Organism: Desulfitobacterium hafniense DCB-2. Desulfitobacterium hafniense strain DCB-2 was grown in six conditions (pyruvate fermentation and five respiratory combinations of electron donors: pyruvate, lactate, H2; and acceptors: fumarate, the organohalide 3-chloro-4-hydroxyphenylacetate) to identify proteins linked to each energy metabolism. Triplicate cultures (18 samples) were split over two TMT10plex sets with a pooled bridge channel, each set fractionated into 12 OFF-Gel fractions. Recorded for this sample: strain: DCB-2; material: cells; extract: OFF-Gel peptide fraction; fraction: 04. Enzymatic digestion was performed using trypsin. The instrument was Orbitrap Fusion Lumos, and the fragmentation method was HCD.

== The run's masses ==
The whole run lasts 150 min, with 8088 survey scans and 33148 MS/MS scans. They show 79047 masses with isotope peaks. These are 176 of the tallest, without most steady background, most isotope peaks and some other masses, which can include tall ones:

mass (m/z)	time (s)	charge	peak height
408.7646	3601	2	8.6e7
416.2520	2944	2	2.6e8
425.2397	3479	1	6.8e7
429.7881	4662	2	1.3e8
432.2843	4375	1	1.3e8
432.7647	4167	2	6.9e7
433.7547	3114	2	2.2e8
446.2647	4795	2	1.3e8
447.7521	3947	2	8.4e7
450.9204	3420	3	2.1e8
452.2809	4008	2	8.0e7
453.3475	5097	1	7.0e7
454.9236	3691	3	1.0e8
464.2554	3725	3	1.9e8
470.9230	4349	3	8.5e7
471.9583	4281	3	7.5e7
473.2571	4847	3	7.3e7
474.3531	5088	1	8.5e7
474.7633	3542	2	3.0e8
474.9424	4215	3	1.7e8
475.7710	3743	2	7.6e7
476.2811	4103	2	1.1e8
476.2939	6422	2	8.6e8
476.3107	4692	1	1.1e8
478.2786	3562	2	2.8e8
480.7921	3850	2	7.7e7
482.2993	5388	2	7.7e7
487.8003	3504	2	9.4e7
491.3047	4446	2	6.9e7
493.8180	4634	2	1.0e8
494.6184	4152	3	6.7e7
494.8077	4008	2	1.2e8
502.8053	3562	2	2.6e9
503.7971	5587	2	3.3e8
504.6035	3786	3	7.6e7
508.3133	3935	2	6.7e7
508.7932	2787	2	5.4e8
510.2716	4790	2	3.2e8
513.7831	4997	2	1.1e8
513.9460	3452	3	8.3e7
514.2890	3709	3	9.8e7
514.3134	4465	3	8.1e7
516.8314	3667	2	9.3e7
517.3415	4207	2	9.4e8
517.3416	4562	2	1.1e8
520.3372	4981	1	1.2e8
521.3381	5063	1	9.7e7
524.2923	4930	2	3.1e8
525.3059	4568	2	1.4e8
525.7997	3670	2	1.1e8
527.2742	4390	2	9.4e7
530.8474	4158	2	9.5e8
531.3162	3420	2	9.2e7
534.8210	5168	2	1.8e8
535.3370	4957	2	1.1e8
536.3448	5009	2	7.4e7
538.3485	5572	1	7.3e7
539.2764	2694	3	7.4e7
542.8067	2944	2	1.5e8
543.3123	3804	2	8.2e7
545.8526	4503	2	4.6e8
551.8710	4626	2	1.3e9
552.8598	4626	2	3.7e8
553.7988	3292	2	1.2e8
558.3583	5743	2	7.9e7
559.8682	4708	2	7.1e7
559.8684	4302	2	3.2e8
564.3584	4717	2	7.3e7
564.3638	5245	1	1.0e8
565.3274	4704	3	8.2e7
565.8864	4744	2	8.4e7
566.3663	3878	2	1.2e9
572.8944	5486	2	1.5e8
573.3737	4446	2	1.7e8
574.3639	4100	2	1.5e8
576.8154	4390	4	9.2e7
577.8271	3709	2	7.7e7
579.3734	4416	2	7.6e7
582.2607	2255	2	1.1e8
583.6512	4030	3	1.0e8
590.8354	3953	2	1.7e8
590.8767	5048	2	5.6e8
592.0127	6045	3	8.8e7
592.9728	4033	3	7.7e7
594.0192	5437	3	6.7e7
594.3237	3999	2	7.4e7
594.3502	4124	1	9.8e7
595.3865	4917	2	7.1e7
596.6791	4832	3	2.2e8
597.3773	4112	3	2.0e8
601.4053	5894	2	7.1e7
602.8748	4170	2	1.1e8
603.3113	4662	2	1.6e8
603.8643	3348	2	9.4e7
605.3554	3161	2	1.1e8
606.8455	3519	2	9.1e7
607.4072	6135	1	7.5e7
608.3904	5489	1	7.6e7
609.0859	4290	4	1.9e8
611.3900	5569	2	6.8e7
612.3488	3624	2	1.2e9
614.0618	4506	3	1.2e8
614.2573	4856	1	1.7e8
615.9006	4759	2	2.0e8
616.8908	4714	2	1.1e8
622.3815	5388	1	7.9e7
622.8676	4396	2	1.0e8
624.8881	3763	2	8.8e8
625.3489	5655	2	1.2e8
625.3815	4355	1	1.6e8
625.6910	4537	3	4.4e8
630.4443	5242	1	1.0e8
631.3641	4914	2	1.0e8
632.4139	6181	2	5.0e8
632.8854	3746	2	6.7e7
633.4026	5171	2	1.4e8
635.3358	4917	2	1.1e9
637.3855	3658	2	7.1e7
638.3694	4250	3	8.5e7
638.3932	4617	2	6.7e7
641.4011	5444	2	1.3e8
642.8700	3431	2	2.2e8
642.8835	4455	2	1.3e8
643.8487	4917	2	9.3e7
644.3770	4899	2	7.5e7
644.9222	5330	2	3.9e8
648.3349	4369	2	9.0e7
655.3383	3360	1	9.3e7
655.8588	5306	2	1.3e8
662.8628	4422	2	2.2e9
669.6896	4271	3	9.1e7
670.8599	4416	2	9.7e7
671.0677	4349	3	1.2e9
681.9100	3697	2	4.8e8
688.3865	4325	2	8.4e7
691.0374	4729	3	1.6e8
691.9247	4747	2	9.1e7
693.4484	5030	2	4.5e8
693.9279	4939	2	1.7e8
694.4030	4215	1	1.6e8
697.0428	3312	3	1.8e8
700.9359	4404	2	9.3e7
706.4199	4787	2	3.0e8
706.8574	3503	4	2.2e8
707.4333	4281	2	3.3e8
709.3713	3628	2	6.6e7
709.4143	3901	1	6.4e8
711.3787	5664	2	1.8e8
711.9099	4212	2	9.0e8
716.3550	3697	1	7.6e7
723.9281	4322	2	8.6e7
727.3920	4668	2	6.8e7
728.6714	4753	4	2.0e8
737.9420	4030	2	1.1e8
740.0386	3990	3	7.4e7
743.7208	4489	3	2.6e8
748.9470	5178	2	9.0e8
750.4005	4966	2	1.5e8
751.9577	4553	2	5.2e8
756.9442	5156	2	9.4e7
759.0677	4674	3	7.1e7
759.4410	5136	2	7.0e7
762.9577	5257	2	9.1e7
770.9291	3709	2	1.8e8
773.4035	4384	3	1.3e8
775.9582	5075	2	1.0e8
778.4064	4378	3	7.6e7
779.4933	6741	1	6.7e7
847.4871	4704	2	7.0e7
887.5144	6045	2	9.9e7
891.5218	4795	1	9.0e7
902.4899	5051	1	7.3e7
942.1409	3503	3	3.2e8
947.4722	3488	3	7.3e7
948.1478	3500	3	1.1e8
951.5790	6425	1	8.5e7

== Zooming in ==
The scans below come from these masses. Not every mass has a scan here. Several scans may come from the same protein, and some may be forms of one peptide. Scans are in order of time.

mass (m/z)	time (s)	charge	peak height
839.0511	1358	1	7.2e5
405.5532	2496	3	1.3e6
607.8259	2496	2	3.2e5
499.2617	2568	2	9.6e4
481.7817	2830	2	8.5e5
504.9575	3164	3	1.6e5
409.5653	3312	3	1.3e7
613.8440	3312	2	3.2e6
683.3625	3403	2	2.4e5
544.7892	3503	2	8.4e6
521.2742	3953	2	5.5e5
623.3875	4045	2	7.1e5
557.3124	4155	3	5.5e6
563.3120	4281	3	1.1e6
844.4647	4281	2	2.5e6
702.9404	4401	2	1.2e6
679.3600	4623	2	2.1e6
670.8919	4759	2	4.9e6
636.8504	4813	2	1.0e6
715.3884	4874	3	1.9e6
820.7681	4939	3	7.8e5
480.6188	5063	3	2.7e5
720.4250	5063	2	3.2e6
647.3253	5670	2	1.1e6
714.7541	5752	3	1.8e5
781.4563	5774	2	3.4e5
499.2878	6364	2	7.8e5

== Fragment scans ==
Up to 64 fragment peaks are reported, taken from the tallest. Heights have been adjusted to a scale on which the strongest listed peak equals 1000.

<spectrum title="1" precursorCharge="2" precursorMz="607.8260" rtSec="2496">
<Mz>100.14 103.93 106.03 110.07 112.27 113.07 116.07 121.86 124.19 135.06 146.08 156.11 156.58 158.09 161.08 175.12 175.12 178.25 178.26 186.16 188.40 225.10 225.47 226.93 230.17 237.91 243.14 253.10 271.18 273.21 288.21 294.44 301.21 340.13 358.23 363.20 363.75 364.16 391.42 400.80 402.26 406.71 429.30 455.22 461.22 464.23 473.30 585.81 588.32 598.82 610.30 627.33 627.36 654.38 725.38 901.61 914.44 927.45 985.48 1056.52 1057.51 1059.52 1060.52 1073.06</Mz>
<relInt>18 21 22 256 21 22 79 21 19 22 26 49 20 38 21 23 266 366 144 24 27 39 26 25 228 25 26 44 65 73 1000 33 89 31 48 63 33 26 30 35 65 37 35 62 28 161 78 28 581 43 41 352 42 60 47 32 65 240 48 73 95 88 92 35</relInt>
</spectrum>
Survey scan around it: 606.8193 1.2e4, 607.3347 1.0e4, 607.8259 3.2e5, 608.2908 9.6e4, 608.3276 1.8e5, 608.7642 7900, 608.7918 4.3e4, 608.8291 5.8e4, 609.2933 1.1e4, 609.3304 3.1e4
Peptide call: (tmt)-ATADHSDLR
Probability correct: 99%
Protein: Alanine racemase (Dhaf_1342, B8G280)
Fragment assignments: 288.21: y2 | 588.32: b4 | 627.33: y5 | 175.12: y1 | 110.07: immonium H | 927.45: b7 | 230.17: intact tag | 464.23: b7(2+) | 301.21: b1 | 473.30: b3 | 273.21: a1 | 914.44: y8 | 271.18: y2-17 | 402.26: b2 | 363.20: b5(2+) | 455.22: b7-18(2+) | 725.38: b5 | 253.10: int(DH) | 598.82: p-18(2+) | 610.30: y5-17 | 225.10: int(HS) | 158.09: y1-17 | 406.71: b6(2+) | 340.13: int(DHS)

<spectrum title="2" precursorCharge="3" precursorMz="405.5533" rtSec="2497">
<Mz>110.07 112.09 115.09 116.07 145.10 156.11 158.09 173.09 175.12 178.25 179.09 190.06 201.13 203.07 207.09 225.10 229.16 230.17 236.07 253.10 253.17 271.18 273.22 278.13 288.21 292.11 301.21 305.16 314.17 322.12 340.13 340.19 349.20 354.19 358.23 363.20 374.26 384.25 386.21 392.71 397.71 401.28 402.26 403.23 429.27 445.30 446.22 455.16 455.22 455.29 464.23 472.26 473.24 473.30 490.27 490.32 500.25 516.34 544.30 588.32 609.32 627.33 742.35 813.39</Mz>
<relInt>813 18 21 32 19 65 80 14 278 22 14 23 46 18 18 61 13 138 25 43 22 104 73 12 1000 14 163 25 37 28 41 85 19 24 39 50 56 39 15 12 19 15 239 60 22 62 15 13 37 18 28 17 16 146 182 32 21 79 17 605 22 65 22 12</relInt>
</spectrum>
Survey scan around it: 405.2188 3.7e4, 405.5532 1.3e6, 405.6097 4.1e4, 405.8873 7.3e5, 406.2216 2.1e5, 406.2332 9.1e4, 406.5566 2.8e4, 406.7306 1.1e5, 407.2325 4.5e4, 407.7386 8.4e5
The same neutral mass as scan 1, in a different charge state and at about the same time. The peaks in common include that scan's b2, b3, b4, b5(2+), b7(2+), y1, y2 and y5.
Peptide call: (tmt)-ATADHSDLR
Probability correct: 99%
Protein: Alanine racemase (Dhaf_1342, B8G280)
Fragment assignments: 288.21: y2 | 110.07: immonium H | 588.32: b4 | 175.12: y1 | 402.26: b2 | 490.27: y4 | 301.21: b1 | 473.30: b3 | 230.17: intact tag | 271.18: y2-17 | 158.09: y1-17 | 273.22: a1 | 627.33: y5 | 445.30: a3 | 225.10: int(HS) | 403.23: y3 | 374.26: a2 | 363.20: b5(2+) | 253.10: int(DH) | 340.13: int(DHS) | 384.25: b2-18 | 314.17: y5(2+) | 455.22: b7-18(2+) | 464.23: b7(2+) | 322.12: int(DHS-18) | 305.16: y5-18(2+) | 354.19: b5-18(2+) | 742.35: y6 | 609.32: y5-18 | 145.10: int(TA-28) | 397.71: b6-18(2+) | 207.09: int(HS-18) | 203.07: int(SD) | 112.09: immonium R-17 | 455.29: b3-18 | 472.26: y4-18 | 473.24: y4-17 | 386.21: y3-17 | 173.09: int(TA) | 455.16: int(DHSD) | 813.39: y7

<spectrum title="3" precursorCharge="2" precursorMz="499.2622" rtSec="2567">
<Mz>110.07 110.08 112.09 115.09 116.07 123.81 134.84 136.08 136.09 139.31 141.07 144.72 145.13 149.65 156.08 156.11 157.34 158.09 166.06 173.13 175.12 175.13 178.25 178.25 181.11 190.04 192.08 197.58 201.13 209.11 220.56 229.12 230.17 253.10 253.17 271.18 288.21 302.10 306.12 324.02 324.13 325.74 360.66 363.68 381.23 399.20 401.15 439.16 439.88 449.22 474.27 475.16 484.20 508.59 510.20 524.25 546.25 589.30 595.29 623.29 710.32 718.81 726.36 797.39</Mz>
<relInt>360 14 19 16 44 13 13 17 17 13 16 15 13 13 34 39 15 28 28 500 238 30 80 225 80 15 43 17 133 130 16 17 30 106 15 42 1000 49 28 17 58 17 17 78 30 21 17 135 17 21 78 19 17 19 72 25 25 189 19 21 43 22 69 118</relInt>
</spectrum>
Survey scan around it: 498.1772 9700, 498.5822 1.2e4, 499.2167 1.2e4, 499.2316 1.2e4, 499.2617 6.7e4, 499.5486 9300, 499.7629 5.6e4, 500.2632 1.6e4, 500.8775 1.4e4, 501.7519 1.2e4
Peptide call: SLAHDADIR
Probability correct: 99%
Protein: Uncharacterized protein (Dhaf_4444, B8FVP7)
Fragment assignments: 288.21: y2 | 173.13: a2 | 110.07: immonium H | 175.12: y1 | 589.30: y5 | 439.16: int(HDAD) | 201.13: b2 | 209.11: int(AH) | 797.39: y7 | 253.10: int(HD) | 181.11: int(AH-28) | 474.27: y4 | 363.68: y6(2+) | 726.36: y6 | 324.13: int(AHD) | 302.10: int(DAD) | 710.32: b7 | 271.18: y2-17 | 158.09: y1-17 | 524.25: b5 | 399.20: y7(2+) | 112.09: immonium R-17 | 595.29: b6 | 229.12: int(DI)

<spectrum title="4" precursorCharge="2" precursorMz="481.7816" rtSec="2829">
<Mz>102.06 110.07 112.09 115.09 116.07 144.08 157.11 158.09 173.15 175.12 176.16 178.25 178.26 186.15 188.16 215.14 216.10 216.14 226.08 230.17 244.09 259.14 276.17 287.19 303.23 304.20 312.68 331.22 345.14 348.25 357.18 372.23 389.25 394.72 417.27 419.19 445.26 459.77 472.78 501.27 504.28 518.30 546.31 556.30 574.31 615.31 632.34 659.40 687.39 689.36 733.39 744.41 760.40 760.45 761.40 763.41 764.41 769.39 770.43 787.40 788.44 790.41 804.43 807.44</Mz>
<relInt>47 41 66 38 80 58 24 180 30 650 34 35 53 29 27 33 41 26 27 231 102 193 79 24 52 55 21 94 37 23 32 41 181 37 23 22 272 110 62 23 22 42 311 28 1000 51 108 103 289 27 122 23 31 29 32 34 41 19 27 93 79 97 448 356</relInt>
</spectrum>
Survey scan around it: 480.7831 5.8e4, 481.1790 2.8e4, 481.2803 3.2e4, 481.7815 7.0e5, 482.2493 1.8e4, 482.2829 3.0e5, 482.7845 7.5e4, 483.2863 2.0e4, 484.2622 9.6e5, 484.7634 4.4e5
Peptide call: unknown

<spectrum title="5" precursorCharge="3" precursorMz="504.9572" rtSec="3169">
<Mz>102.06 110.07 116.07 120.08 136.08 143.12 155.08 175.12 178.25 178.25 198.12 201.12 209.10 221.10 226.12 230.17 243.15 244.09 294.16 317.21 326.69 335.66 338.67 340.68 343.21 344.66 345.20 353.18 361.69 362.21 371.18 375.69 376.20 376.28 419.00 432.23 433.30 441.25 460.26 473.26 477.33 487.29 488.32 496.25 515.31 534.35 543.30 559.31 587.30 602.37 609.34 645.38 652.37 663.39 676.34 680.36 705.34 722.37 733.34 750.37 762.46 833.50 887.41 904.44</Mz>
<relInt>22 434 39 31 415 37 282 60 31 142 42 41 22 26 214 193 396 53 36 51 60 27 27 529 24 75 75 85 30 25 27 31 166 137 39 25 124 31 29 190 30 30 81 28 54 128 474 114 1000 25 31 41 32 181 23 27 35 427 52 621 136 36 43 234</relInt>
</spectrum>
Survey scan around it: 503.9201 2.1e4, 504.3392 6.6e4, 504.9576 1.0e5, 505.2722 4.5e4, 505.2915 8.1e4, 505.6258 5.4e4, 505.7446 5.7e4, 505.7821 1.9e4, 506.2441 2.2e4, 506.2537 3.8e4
Peptide call: (tmt)-SPEHAVETGK(tmt)
Probability correct: 99%
Protein: Radical SAM domain protein (Dhaf_2654, B8FW68)
Fragment assignments: 340.68: b4(2+) | 543.30: b3 | 110.07: immonium H | 230.17: intact tag | 663.39: y4 | 376.20: b5(2+) | 376.28: y1 | 762.46: y5 | 534.35: y3 | 433.30: y2 | 515.31: a3 | 317.21: b1 | 645.38: y4-18 | 833.50: y6 | 652.37: a4 | 680.36: b4 | 102.06: immonium E

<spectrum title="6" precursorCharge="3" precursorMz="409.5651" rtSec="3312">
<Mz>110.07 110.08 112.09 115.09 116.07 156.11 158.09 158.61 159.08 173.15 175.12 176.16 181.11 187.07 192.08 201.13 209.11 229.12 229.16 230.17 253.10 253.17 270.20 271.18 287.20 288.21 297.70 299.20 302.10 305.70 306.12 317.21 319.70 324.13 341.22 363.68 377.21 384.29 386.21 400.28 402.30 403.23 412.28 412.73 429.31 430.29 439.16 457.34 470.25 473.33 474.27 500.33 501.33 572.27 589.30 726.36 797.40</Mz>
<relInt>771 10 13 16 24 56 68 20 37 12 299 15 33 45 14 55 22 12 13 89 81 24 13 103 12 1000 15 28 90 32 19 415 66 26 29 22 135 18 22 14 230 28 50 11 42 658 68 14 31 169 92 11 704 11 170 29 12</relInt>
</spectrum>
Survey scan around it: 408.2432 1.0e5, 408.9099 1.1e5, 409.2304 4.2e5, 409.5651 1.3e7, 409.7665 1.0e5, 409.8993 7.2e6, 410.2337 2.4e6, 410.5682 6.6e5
Against scan 3, the neutral mass is about 229.16 Da heavier. Recurring here: scan 3's y1, y2, y4, y5, y6, y6(2+) and y7. Moved by the same mass: that scan's b2 to 430.29.
Peptide call: (tmt)-SLAHDADIR
Probability correct: 99%
Protein: Uncharacterized protein (Dhaf_4444, B8FVP7)
Fragment assignments: 288.21: y2 | 110.07: immonium H | 501.33: b3 | 430.29: b2 | 317.21: b1 | 175.12: y1 | 402.30: a2 | 589.30: y5 | 473.33: a3 | 377.21: b5(2+) | 271.18: y2-17 | 474.27: y4 | 302.10: int(DAD) | 230.17: intact tag | 253.10: int(HD) | 158.09: y1-17 | 439.16: int(HDAD) | 319.70: b4(2+) | 201.13: int(DI-28) | 412.28: b2-18 | 187.07: int(DA) | 159.08: int(DA-28) | 181.11: int(AH-28) | 470.25: b7(2+) | 726.36: y6 | 403.23: y3 | 324.13: int(AHD) | 209.11: int(AH) | 363.68: y6(2+) | 386.21: y3-17 | 112.09: immonium R-17 | 270.20: y2-18 | 797.40: y7 | 229.12: int(DI) | 412.73: b6(2+) | 572.27: y5-17

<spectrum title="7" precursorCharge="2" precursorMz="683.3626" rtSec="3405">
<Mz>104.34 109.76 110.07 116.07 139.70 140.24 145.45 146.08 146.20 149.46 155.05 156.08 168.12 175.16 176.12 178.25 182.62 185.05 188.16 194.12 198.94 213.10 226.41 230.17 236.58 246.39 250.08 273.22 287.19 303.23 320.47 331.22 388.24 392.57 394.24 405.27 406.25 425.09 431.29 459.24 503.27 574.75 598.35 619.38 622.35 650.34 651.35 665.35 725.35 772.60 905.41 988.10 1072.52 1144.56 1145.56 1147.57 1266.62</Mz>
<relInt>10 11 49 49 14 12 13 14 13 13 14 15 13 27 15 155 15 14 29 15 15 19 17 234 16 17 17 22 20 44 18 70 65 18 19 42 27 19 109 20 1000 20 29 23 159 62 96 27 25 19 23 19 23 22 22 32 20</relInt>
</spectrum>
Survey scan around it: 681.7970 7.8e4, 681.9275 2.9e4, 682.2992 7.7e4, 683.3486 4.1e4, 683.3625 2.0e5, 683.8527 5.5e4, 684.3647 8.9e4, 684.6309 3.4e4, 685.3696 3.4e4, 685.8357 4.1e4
Peptide call: not identified

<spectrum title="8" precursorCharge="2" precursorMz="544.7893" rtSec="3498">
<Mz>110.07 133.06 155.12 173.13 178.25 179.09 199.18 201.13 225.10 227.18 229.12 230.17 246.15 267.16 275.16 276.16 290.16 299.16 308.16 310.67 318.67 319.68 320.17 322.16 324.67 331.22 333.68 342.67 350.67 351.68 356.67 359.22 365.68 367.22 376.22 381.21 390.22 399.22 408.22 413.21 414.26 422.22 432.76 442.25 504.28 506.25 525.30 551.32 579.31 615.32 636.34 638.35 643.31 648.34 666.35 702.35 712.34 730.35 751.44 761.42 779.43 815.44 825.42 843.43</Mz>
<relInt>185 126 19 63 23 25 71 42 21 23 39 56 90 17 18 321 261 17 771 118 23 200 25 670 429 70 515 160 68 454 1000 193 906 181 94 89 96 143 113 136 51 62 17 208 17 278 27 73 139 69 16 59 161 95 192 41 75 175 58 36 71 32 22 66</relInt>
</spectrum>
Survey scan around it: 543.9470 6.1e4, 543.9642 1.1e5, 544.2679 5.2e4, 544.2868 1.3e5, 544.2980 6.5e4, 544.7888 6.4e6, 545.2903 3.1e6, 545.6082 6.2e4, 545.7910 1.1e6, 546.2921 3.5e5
Peptide call: (tmt)-EM(ox)HSLIN
Probability correct: 99%
Protein: Large ribosomal subunit protein uL6 (rplF, B8G1Y1)
Fragment assignments: 356.67: b4-18(2+) | 365.68: b4(2+) | 506.25: b2 | 442.25: b2-64 | 359.22: b1 | 666.35: b4-64 | 110.07: immonium H | 730.35: b4 | 643.31: b3 | 579.31: b3-64 | 413.21: b5-18(2+) | 133.06: y1 | 246.15: y2 | 712.34: b4-18 | 779.43: b5-64 | 331.22: a1 | 615.32: a3 | 843.43: b5 | 422.22: b5(2+) | 230.17: intact tag | 702.35: a4 | 229.12: y2-17 | 815.44: a5 | 825.42: b5-18

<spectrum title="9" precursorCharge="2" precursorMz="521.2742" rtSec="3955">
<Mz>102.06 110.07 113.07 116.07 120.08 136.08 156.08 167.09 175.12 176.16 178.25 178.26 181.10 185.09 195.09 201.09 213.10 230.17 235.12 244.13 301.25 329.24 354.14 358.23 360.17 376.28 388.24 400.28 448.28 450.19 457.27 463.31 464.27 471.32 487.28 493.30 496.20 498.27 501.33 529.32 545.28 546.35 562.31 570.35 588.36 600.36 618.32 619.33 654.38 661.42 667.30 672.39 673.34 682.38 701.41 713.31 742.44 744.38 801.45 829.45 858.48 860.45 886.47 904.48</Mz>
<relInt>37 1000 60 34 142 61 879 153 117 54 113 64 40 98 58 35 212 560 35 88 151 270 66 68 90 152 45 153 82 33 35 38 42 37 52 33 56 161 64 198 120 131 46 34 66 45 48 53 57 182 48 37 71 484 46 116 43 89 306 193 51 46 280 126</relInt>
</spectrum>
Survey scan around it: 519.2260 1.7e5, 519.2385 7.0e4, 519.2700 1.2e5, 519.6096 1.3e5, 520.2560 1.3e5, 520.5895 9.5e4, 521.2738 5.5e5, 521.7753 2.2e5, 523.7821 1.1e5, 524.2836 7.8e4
Peptide call: not identified

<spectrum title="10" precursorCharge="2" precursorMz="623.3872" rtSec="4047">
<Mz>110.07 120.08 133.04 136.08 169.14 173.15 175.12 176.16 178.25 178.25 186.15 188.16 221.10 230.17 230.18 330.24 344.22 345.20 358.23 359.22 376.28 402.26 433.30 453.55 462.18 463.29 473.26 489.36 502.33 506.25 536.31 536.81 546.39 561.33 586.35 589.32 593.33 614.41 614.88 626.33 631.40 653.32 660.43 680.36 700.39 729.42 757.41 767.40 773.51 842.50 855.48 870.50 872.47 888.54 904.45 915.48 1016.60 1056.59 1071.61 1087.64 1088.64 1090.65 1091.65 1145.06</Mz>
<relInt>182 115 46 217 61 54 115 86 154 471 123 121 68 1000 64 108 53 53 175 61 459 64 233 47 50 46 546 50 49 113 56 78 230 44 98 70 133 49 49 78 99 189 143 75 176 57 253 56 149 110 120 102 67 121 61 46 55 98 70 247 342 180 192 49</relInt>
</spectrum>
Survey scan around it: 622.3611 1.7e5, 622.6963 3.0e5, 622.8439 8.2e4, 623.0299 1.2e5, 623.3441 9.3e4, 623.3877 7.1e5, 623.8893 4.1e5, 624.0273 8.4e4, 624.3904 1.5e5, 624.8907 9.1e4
Peptide call: (tmt)-QDINGIK(tmt)
Probability correct: 99%
Protein: Uncharacterized protein (Dhaf_4444, B8FVP7)
Fragment assignments: 230.17: intact tag | 473.26: b2 | 376.28: y1 | 757.41: b5 | 546.39: y3 | 700.39: b4 | 358.23: b1 | 773.51: y5 | 660.43: y4 | 888.54: y6 | 842.50: a6 | 330.24: a1 | 870.50: b6 | 586.35: b3 | 729.42: a5 | 489.36: y2 | 614.88: p-17(2+)

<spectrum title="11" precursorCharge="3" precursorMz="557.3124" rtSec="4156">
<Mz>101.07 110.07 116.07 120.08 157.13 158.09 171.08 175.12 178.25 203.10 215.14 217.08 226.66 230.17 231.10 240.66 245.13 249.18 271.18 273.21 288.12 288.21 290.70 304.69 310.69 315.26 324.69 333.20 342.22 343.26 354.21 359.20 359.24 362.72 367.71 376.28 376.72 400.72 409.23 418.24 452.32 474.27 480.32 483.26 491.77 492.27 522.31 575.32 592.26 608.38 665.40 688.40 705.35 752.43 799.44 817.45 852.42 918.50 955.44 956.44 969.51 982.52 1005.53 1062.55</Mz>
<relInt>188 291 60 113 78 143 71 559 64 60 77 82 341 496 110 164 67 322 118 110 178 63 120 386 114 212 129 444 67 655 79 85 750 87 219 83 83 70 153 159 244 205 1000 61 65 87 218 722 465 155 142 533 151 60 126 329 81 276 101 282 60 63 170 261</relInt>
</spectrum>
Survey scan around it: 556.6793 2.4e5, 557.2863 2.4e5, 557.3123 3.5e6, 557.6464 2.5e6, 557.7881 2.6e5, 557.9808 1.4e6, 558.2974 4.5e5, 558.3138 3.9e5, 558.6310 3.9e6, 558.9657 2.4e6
Peptide call: (tmt)-LHQGSTEITDAIR
Probability correct: 99%
Protein: Carbamoyl phosphate synthase large chain (carB, B8FT10)
Fragment assignments: 480.32: b2 | 359.24: y3 | 575.32: y5 | 343.26: b1 | 175.12: y1 | 688.40: y6 | 230.17: intact tag | 333.20: b4(2+) | 304.69: b3(2+) | 817.45: y7 | 110.07: immonium H | 918.50: y8 | 1062.55: y10 | 452.32: a2 | 367.71: b5-18(2+) | 315.26: a1 | 474.27: y4 | 101.07: immonium Q | 288.12: int(TDA) | 1005.53: y9 | 240.66: b2(2+) | 418.24: b6-18(2+) | 608.38: b3 | 158.09: y1-17 | 665.40: b4 | 324.69: b4-17(2+) | 799.44: y7-18 | 271.18: y2-17 | 231.10: int(TE) | 376.72: b5(2+) | 217.08: int(TD) | 215.14: int(IT) | 342.22: y3-17 | 491.77: b7(2+) | 288.21: y2 | 982.52: b7 | 752.43: b5 | 203.10: int(TE-28)
Probable co-eluting peptide: (tmt)-SC(cam)DIFSR (2+), giving 522.31: y4 | 592.26: b3 | 705.35: b4 | 852.42: b5

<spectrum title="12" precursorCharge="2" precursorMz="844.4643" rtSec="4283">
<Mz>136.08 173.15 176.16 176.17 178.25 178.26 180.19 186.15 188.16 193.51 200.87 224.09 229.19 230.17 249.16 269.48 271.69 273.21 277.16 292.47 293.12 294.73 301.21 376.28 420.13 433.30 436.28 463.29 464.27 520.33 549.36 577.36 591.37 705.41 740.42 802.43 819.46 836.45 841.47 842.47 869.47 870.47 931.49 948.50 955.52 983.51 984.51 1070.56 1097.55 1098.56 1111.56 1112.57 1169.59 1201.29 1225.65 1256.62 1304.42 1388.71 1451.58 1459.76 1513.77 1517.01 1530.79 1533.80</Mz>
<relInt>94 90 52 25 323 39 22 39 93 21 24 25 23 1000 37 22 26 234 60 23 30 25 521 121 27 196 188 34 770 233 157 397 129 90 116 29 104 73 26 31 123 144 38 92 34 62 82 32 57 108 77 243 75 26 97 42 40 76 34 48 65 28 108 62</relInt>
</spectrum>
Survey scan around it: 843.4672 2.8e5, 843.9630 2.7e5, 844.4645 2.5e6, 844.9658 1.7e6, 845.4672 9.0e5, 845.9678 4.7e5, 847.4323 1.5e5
Peptide call: (tmt)-AYIYENNASGK(tmt)
Probability correct: 99%
Protein: Elongation factor G (Dhaf_2972, B8FYS2)
Fragment assignments: 230.17: intact tag | 464.27: b2 | 301.21: b1 | 577.36: b3 | 273.21: a1 | 520.33: y3 | 433.30: y2 | 436.28: a2 | 549.36: a3 | 591.37: y4 | 869.47: b5 | 376.28: y1 | 740.42: b4 | 819.46: y6 | 136.08: immonium Y | 948.50: y7 | 705.41: y5 | 1111.56: y8 | 983.51: b6 | 277.16: int(YI) | 1097.55: b7 | 249.16: int(YI-28) | 955.52: a6 | 293.12: int(YE) | 802.43: y6-17 | 841.47: a5

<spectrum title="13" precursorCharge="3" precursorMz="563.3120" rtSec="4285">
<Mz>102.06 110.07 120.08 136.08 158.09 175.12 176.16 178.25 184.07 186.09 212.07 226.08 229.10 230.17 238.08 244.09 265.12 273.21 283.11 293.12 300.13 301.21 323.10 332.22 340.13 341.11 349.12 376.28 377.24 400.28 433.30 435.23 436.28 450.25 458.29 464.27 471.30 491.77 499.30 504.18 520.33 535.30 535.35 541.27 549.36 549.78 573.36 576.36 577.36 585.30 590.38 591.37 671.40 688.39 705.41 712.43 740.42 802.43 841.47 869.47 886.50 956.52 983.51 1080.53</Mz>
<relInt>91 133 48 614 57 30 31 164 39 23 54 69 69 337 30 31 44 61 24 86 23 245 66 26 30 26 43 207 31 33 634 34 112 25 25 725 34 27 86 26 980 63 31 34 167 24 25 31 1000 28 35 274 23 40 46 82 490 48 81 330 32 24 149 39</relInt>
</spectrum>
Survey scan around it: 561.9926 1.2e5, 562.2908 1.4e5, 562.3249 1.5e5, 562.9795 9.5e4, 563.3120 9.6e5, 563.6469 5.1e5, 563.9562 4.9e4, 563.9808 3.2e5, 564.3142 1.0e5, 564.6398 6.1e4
Same neutral mass as scan 12, at another charge and at about the same time. The peaks in common include scan 12's b4, b5, b6, y1, y2, y3, y4 and y5.
Peptide call: (tmt)-AYIYENNASGK(tmt)
Probability correct: 99%
Protein: Elongation factor G (Dhaf_2972, B8FYS2)
Fragment assignments: 577.36: b3 | 520.33: y3 | 464.27: b2 | 433.30: y2 | 136.08: immonium Y | 740.42: b4 | 230.17: intact tag | 869.47: b5 | 591.37: y4 | 301.21: b1 | 376.28: y1 | 549.36: a3 | 983.51: b6 | 436.28: a2 | 102.06: immonium E | 293.12: int(YE) | 712.43: a4 | 841.47: a5 | 229.10: int(NN) | 226.08: int(EN-18) | 273.21: a1 | 158.09: int(NA-28) | 802.43: y6-17 | 705.41: y5 | 265.12: int(YE-28) | 688.39: y5-17 | 1080.53: b7-17 | 244.09: int(EN) | 573.36: y4-18 | 300.13: int(NNA) | 186.09: int(NA)

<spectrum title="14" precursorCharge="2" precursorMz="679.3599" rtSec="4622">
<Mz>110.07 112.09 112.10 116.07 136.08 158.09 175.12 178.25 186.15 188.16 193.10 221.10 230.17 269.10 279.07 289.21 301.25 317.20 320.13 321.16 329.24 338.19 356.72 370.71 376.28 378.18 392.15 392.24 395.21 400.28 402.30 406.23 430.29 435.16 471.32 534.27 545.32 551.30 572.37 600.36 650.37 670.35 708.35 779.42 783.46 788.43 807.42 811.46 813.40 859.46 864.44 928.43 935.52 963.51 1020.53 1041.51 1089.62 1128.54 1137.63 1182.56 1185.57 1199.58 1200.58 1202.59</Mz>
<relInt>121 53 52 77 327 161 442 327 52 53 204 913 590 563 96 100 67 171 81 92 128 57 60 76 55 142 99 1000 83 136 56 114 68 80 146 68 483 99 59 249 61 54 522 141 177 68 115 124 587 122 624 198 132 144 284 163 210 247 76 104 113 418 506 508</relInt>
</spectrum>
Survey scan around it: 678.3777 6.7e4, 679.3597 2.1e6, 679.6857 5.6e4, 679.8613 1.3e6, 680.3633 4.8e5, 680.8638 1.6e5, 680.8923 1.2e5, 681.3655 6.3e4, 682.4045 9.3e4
Peptide call: (tmt)-SLDM(diox)VGVGYR
Probability correct: 90%
Protein: Large ribosomal subunit protein uL6 (rplF, B8G1Y1)
Fragment assignments: 864.44: b6 | 230.17: intact tag | 813.40: y7 | 708.35: b4 | 545.32: b3 | 175.12: y1 | 136.08: immonium Y | 1020.53: b8 | 928.43: y8 | 317.20: b1 | 1041.51: y9 | 158.09: y1-17 | 963.51: b7 | 378.18: y3-17 | 779.42: a5 | 935.52: a7 | 807.42: b5 | 289.21: a1 | 551.30: y5 | 392.15: int(LDM(diox)) | 321.16: y2-17 | 395.21: y3 | 320.13: int(M(diox)VG) | 435.16: int(DM(diox)VG) | 534.27: y5-17 | 430.29: b2 | 650.37: y6 | 338.19: y2 | 402.30: a2 | 670.35: p-18(2+) | 112.09: immonium R-17

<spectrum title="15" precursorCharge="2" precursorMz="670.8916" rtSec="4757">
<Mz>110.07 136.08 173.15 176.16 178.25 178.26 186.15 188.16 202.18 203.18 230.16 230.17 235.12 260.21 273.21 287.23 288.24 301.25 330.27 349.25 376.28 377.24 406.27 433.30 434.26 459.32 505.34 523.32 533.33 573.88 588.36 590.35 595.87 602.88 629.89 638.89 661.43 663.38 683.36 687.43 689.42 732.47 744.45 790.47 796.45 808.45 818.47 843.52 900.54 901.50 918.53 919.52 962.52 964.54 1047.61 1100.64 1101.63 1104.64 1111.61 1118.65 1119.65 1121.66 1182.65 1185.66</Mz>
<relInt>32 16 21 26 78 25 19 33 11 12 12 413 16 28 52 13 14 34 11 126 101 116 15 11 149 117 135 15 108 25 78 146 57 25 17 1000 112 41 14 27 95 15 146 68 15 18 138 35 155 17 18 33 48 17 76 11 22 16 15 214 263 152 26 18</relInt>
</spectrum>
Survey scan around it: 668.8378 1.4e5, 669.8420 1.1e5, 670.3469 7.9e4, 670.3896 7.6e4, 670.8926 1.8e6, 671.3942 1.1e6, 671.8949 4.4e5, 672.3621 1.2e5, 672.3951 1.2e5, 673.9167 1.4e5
Peptide call: (tmt)-FGVGVEM(ox)K(tmt)
Probability correct: 99%
Protein: Elongation factor G (Dhaf_2972, B8FYS2)
Fragment assignments: 638.89: p-64(2+) | 230.17: intact tag | 900.54: y7-64 | 434.26: b2 | 590.35: b4 | 744.45: y5-64 | 818.47: b6 | 505.34: a3 | 349.25: a1 | 459.32: y2-64 | 377.24: b1 | 661.43: a5 | 533.33: b3 | 376.28: y1 | 689.42: b5 | 588.36: y3-64 | 790.47: a6 | 843.52: y6-64 | 687.43: y4-64 | 808.45: y5 | 901.50: b7-64 | 964.54: y7 | 406.27: a2 | 523.32: y2

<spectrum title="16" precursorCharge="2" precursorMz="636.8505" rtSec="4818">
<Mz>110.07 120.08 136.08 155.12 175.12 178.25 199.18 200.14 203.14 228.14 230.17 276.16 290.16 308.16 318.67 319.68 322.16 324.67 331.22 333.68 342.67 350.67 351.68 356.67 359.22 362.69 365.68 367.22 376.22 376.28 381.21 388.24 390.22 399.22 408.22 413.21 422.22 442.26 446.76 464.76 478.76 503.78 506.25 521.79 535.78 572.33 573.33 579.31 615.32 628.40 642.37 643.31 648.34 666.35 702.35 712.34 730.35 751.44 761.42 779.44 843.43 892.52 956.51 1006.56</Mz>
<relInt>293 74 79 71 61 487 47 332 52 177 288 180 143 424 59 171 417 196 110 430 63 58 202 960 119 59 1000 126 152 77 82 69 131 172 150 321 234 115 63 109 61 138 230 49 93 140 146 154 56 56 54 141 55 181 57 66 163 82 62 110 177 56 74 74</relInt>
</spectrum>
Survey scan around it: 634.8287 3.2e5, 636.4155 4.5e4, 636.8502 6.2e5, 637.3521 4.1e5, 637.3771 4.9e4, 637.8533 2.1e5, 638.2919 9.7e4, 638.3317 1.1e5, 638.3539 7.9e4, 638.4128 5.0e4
Against scan 8, this peptide measures about 184.12 Da heavier. Recurring here: scan 8's b1, b2, b3, b4, b4(2+), b5 and b5(2+).
Peptide call: (tmt)-EM(ox)HSLINIA
Probability correct: 99%
Protein: Large ribosomal subunit protein uL6 (rplF, B8G1Y1)
Fragment assignments: 365.68: b4(2+) | 356.67: b4-18(2+) | 413.21: b5-18(2+) | 110.07: immonium H | 230.17: intact tag | 422.22: b5(2+) | 506.25: b2 | 666.35: b4-64 | 843.43: b5 | 730.35: b4 | 579.31: b3-64 | 643.31: b3 | 359.22: b1 | 442.26: b2-64 | 331.22: a1 | 779.44: b5-64 | 535.78: b7(2+) | 956.51: b6 | 1006.56: b7-64 | 712.34: b4-18 | 478.76: b6(2+) | 702.35: a4 | 892.52: b6-64 | 615.32: a3 | 203.14: y2

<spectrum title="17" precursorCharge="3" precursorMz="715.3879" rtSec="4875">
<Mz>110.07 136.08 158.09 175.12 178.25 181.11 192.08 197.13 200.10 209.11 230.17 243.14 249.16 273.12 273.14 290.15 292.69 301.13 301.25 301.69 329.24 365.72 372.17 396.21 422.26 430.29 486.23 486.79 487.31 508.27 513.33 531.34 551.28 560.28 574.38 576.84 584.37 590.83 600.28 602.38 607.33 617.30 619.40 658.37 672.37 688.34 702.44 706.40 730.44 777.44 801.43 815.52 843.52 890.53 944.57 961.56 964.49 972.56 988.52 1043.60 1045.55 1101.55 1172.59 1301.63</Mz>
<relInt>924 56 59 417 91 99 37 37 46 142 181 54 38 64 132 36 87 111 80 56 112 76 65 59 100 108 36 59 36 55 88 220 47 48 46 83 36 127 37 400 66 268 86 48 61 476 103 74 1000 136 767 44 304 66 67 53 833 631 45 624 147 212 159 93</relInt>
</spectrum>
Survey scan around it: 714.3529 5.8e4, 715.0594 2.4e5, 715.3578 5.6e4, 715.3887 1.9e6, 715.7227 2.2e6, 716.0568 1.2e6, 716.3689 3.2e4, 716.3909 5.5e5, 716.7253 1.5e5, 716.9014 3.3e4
Peptide call: (tmt)-VTTAQLEAHYLAGGNVDR
Probability correct: 99%
Protein: Flotillin-like protein FloA (floA, B8FYJ9)
Fragment assignments: 730.44: b5 | 110.07: immonium H | 964.49: y9 | 801.43: y8 | 972.56: b7 | 1043.60: b8 | 688.34: y7 | 175.12: y1 | 602.38: b4 | 843.52: b6 | 617.30: y6 | 531.34: b3 | 1101.55: y10 | 230.17: intact tag | 1172.59: y11 | 209.11: int(AH) | 273.14: int(HY-28) | 590.83: b9(2+) | 329.24: b1 | 301.13: int(HY) | 430.29: b2 | 702.44: a5 | 181.11: int(AH-28) | 1301.63: y12 | 513.33: b3-18 | 301.25: a1 | 944.57: a7 | 372.17: int(AHY) | 273.12: y2-17 | 672.37: b10(2+) | 158.09: y1-17 | 136.08: immonium Y | 243.14: int(LE) | 560.28: y5 | 551.28: y10(2+) | 200.10: int(AQ) | 574.38: a4 | 815.52: a6 | 600.28: y6-17 | 290.15: y2 | 584.37: b4-18 | 486.23: y4-17

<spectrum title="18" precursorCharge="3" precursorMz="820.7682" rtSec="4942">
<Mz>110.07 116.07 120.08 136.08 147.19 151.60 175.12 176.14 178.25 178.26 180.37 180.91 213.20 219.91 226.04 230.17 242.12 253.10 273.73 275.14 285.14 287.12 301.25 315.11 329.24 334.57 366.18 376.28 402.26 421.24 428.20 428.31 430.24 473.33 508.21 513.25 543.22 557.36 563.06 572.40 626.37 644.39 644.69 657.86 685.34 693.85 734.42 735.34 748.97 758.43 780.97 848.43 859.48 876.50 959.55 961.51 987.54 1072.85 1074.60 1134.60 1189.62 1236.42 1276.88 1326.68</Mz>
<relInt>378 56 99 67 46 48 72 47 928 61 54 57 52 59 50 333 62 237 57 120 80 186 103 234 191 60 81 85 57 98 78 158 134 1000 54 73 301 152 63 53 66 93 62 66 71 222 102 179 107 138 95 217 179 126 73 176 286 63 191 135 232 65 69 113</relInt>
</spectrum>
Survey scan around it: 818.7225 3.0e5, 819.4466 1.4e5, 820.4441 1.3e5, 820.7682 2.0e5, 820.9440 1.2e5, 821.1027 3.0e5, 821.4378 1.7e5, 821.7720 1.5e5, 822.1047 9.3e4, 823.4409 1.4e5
Peptide call: (tmt)-VVESNTQFHDIIIQSSGNSR
Probability correct: 99%
Protein: Transcriptional regulator, GntR family (Dhaf_0297, B8G0U5)
Fragment assignments: 110.07: immonium H | 230.17: intact tag | 987.54: b7 | 1189.62: y11 | 693.85: b10(2+) | 848.43: y8 | 1074.60: y10 | 329.24: b1 | 735.34: y7 | 859.48: b6 | 961.51: y9 | 428.31: b2 | 557.36: b3 | 758.43: b5 | 1134.60: b8 | 1326.68: y12 | 301.25: a1 | 120.08: immonium F | 644.39: b4 | 366.18: int(HDI) | 959.55: a7 | 513.25: int(FHDI) | 175.12: y1 | 685.34: b10-17(2+) | 626.37: b4-18

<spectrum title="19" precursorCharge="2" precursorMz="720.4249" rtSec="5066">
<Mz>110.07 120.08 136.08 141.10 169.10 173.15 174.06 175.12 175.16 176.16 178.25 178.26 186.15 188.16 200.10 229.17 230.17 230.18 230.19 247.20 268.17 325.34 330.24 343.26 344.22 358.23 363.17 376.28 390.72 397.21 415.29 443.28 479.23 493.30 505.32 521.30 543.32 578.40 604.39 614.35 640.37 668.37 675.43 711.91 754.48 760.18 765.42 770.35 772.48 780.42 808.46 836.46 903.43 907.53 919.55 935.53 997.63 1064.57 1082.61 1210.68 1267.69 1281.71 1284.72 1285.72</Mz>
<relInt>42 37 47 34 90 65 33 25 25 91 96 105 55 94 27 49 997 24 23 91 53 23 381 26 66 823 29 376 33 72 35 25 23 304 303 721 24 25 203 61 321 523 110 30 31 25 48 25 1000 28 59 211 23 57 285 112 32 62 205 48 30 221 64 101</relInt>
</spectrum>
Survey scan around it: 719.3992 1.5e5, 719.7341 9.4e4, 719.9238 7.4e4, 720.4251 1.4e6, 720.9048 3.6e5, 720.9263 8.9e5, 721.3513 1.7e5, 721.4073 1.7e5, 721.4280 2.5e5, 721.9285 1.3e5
Peptide call: (tmt)-QYFPAVEK(tmt)
Probability correct: 99%
Protein: Elongation factor G (Dhaf_2972, B8FYS2)
Fragment assignments: 772.48: y5 | 230.17: intact tag | 358.23: b1 | 521.30: b2 | 668.37: b3 | 330.24: a1 | 376.28: y1 | 640.37: a3 | 493.30: a2 | 505.32: y2 | 919.55: y6 | 836.46: b5 | 1082.61: y7 | 604.39: y3 | 935.53: b6 | 675.43: y4 | 169.10: int(PA) | 397.21: int(PAVE) | 1064.57: b7 | 808.46: a5 | 907.53: a6 | 268.17: int(PAV) | 765.42: b4 | 136.08: immonium Y | 120.08: immonium F | 141.10: int(PA-28) | 754.48: y5-18 | 711.91: p-17(2+) | 479.23: int(YFPA)

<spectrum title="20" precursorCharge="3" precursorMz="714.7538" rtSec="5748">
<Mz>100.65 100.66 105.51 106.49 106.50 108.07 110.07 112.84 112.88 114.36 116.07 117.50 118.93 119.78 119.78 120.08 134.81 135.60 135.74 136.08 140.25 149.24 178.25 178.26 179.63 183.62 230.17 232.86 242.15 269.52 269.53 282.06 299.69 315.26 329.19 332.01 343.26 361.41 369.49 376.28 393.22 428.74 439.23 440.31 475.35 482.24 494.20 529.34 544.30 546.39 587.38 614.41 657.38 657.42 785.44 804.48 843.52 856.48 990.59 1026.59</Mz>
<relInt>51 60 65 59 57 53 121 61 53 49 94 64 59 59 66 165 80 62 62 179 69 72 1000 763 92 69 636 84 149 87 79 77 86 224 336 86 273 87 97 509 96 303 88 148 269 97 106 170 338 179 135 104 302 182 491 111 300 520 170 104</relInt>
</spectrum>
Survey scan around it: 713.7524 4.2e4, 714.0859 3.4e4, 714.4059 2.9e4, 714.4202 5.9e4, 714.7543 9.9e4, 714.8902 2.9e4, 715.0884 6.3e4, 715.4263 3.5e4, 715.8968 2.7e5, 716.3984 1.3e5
Peptide call: none found

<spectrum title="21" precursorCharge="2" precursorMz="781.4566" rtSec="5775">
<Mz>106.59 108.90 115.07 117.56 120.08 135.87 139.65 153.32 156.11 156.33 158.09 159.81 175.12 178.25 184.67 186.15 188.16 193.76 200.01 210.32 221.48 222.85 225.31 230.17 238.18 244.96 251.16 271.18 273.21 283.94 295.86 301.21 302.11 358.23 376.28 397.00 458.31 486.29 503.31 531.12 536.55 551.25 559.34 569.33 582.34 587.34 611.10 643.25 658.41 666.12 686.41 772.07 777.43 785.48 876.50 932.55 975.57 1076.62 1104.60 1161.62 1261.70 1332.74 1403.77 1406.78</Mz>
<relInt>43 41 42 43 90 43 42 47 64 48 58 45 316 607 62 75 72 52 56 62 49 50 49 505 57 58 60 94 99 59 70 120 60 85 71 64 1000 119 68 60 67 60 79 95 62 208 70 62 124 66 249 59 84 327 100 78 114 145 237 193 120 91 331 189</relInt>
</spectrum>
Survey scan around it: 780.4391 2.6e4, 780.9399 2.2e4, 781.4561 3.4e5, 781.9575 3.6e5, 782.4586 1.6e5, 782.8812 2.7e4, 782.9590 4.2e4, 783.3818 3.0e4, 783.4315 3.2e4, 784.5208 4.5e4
Peptide call: (tmt)-AGQTVVFGDGLLR
Probability correct: 99%
Protein: S-adenosylmethionine:tRNA ribosyltransferase-isomerase (queA, B8FQV3)
Fragment assignments: 458.31: y4 | 230.17: intact tag | 785.48: b6 | 175.12: y1 | 686.41: b5 | 1104.60: b9 | 587.34: b4 | 1161.62: b10 | 1076.62: y10 | 658.41: a5 | 301.21: b1 | 1261.70: y12 | 486.29: b3 | 975.57: y9 | 876.50: y8 | 273.21: a1 | 569.33: b4-18 | 271.18: y2-17 | 120.08: immonium F | 358.23: b2 | 777.43: y7 | 559.34: a4 | 932.55: b7 | 158.09: y1-17

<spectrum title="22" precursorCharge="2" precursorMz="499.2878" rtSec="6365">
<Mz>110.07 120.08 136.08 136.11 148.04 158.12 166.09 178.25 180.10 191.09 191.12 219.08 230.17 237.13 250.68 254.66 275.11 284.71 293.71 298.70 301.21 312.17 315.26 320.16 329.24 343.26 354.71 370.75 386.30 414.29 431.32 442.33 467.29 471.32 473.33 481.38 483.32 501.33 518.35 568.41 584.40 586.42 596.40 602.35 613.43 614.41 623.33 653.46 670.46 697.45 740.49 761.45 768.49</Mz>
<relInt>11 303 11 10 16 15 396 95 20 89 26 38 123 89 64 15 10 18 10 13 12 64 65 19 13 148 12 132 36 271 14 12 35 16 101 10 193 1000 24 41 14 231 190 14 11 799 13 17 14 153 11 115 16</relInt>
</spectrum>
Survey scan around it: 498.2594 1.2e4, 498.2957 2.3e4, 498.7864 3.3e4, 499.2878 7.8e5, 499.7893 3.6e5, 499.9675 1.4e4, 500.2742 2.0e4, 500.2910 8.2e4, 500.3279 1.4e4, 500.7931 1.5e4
Peptide call: (tmt)-LASIM(ox)AF
Probability correct: 99%
Protein: Elongation factor G (Dhaf_2972, B8FYS2)
Fragment assignments: 501.33: b3 | 614.41: b4 | 166.09: y1 | 120.08: immonium F | 414.29: b2 | 586.42: a4 | 483.32: b3-18 | 596.40: b4-18 | 697.45: b5-64 | 343.26: b1 | 230.17: intact tag | 761.45: b5 | 473.33: a3 | 191.09: int(M(ox)A-28) | 237.13: y2 | 315.26: a1 | 219.08: int(M(ox)A) | 386.30: a2 | 467.29: p-64(2+) | 320.16: y3-64 | 768.49: b6-64

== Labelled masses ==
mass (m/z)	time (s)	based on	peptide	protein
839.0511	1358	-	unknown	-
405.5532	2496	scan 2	(tmt)-ATADHSDLR	Alanine racemase (B8G280)
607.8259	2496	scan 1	(tmt)-ATADHSDLR	Alanine racemase (B8G280)
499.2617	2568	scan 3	SLAHDADIR	Uncharacterized protein (B8FVP7)
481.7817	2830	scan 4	unknown	-
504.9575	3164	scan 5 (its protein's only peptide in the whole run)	(tmt)-SPEHAVETGK(tmt)	Radical SAM domain protein (B8FW68) (rests on one peptide)
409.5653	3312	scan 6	(tmt)-SLAHDADIR	Uncharacterized protein (B8FVP7)
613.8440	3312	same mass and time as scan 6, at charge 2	(tmt)-SLAHDADIR	Uncharacterized protein (B8FVP7)
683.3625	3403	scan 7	unknown	-
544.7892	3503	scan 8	(tmt)-EM(ox)HSLIN	rplF
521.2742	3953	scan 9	unknown	-
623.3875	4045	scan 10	(tmt)-QDINGIK(tmt)	Uncharacterized protein (B8FVP7)
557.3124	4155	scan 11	(tmt)-LHQGSTEITDAIR	carB
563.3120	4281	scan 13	(tmt)-AYIYENNASGK(tmt)	Elongation factor G (B8FYS2)
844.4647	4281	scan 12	(tmt)-AYIYENNASGK(tmt)	Elongation factor G (B8FYS2)
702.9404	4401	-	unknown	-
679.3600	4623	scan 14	(tmt)-SLDM(diox)VGVGYR	rplF
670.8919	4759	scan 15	(tmt)-FGVGVEM(ox)K(tmt)	Elongation factor G (B8FYS2)
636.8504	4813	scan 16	(tmt)-EM(ox)HSLINIA	rplF
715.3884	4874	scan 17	(tmt)-VTTAQLEAHYLAGGNVDR	floA
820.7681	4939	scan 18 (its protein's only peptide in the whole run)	(tmt)-VVESNTQFHDIIIQSSGNSR	Transcriptional regulator, GntR family (B8G0U5) (rests on one peptide)
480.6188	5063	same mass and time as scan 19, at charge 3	(tmt)-QYFPAVEK(tmt)	Elongation factor G (B8FYS2)
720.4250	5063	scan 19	(tmt)-QYFPAVEK(tmt)	Elongation factor G (B8FYS2)
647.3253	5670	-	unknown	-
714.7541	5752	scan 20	unknown	-
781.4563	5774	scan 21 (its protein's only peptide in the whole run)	(tmt)-AGQTVVFGDGLLR	queA (rests on one peptide)
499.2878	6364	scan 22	(tmt)-LASIM(ox)AF	Elongation factor G (B8FYS2)

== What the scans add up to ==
- Scans 3, 6 and 10: 2 peptides of Uncharacterized protein (Dhaf_4444, B8FVP7). These scans cover residues 75-81 and 105-113 of its 119 residues.
- Scans 8, 14 and 16: 3 peptides of Large ribosomal subunit protein uL6 (rplF, B8G1Y1). These scans cover residues 36-44 and 86-95 of its 184 residues.
- Scans 12, 13, 15, 19 and 22: 4 peptides of Elongation factor G (Dhaf_2972, B8FYS2). These scans cover residues 183-193, 447-454, 513-520 and 560-566 of its 673 residues.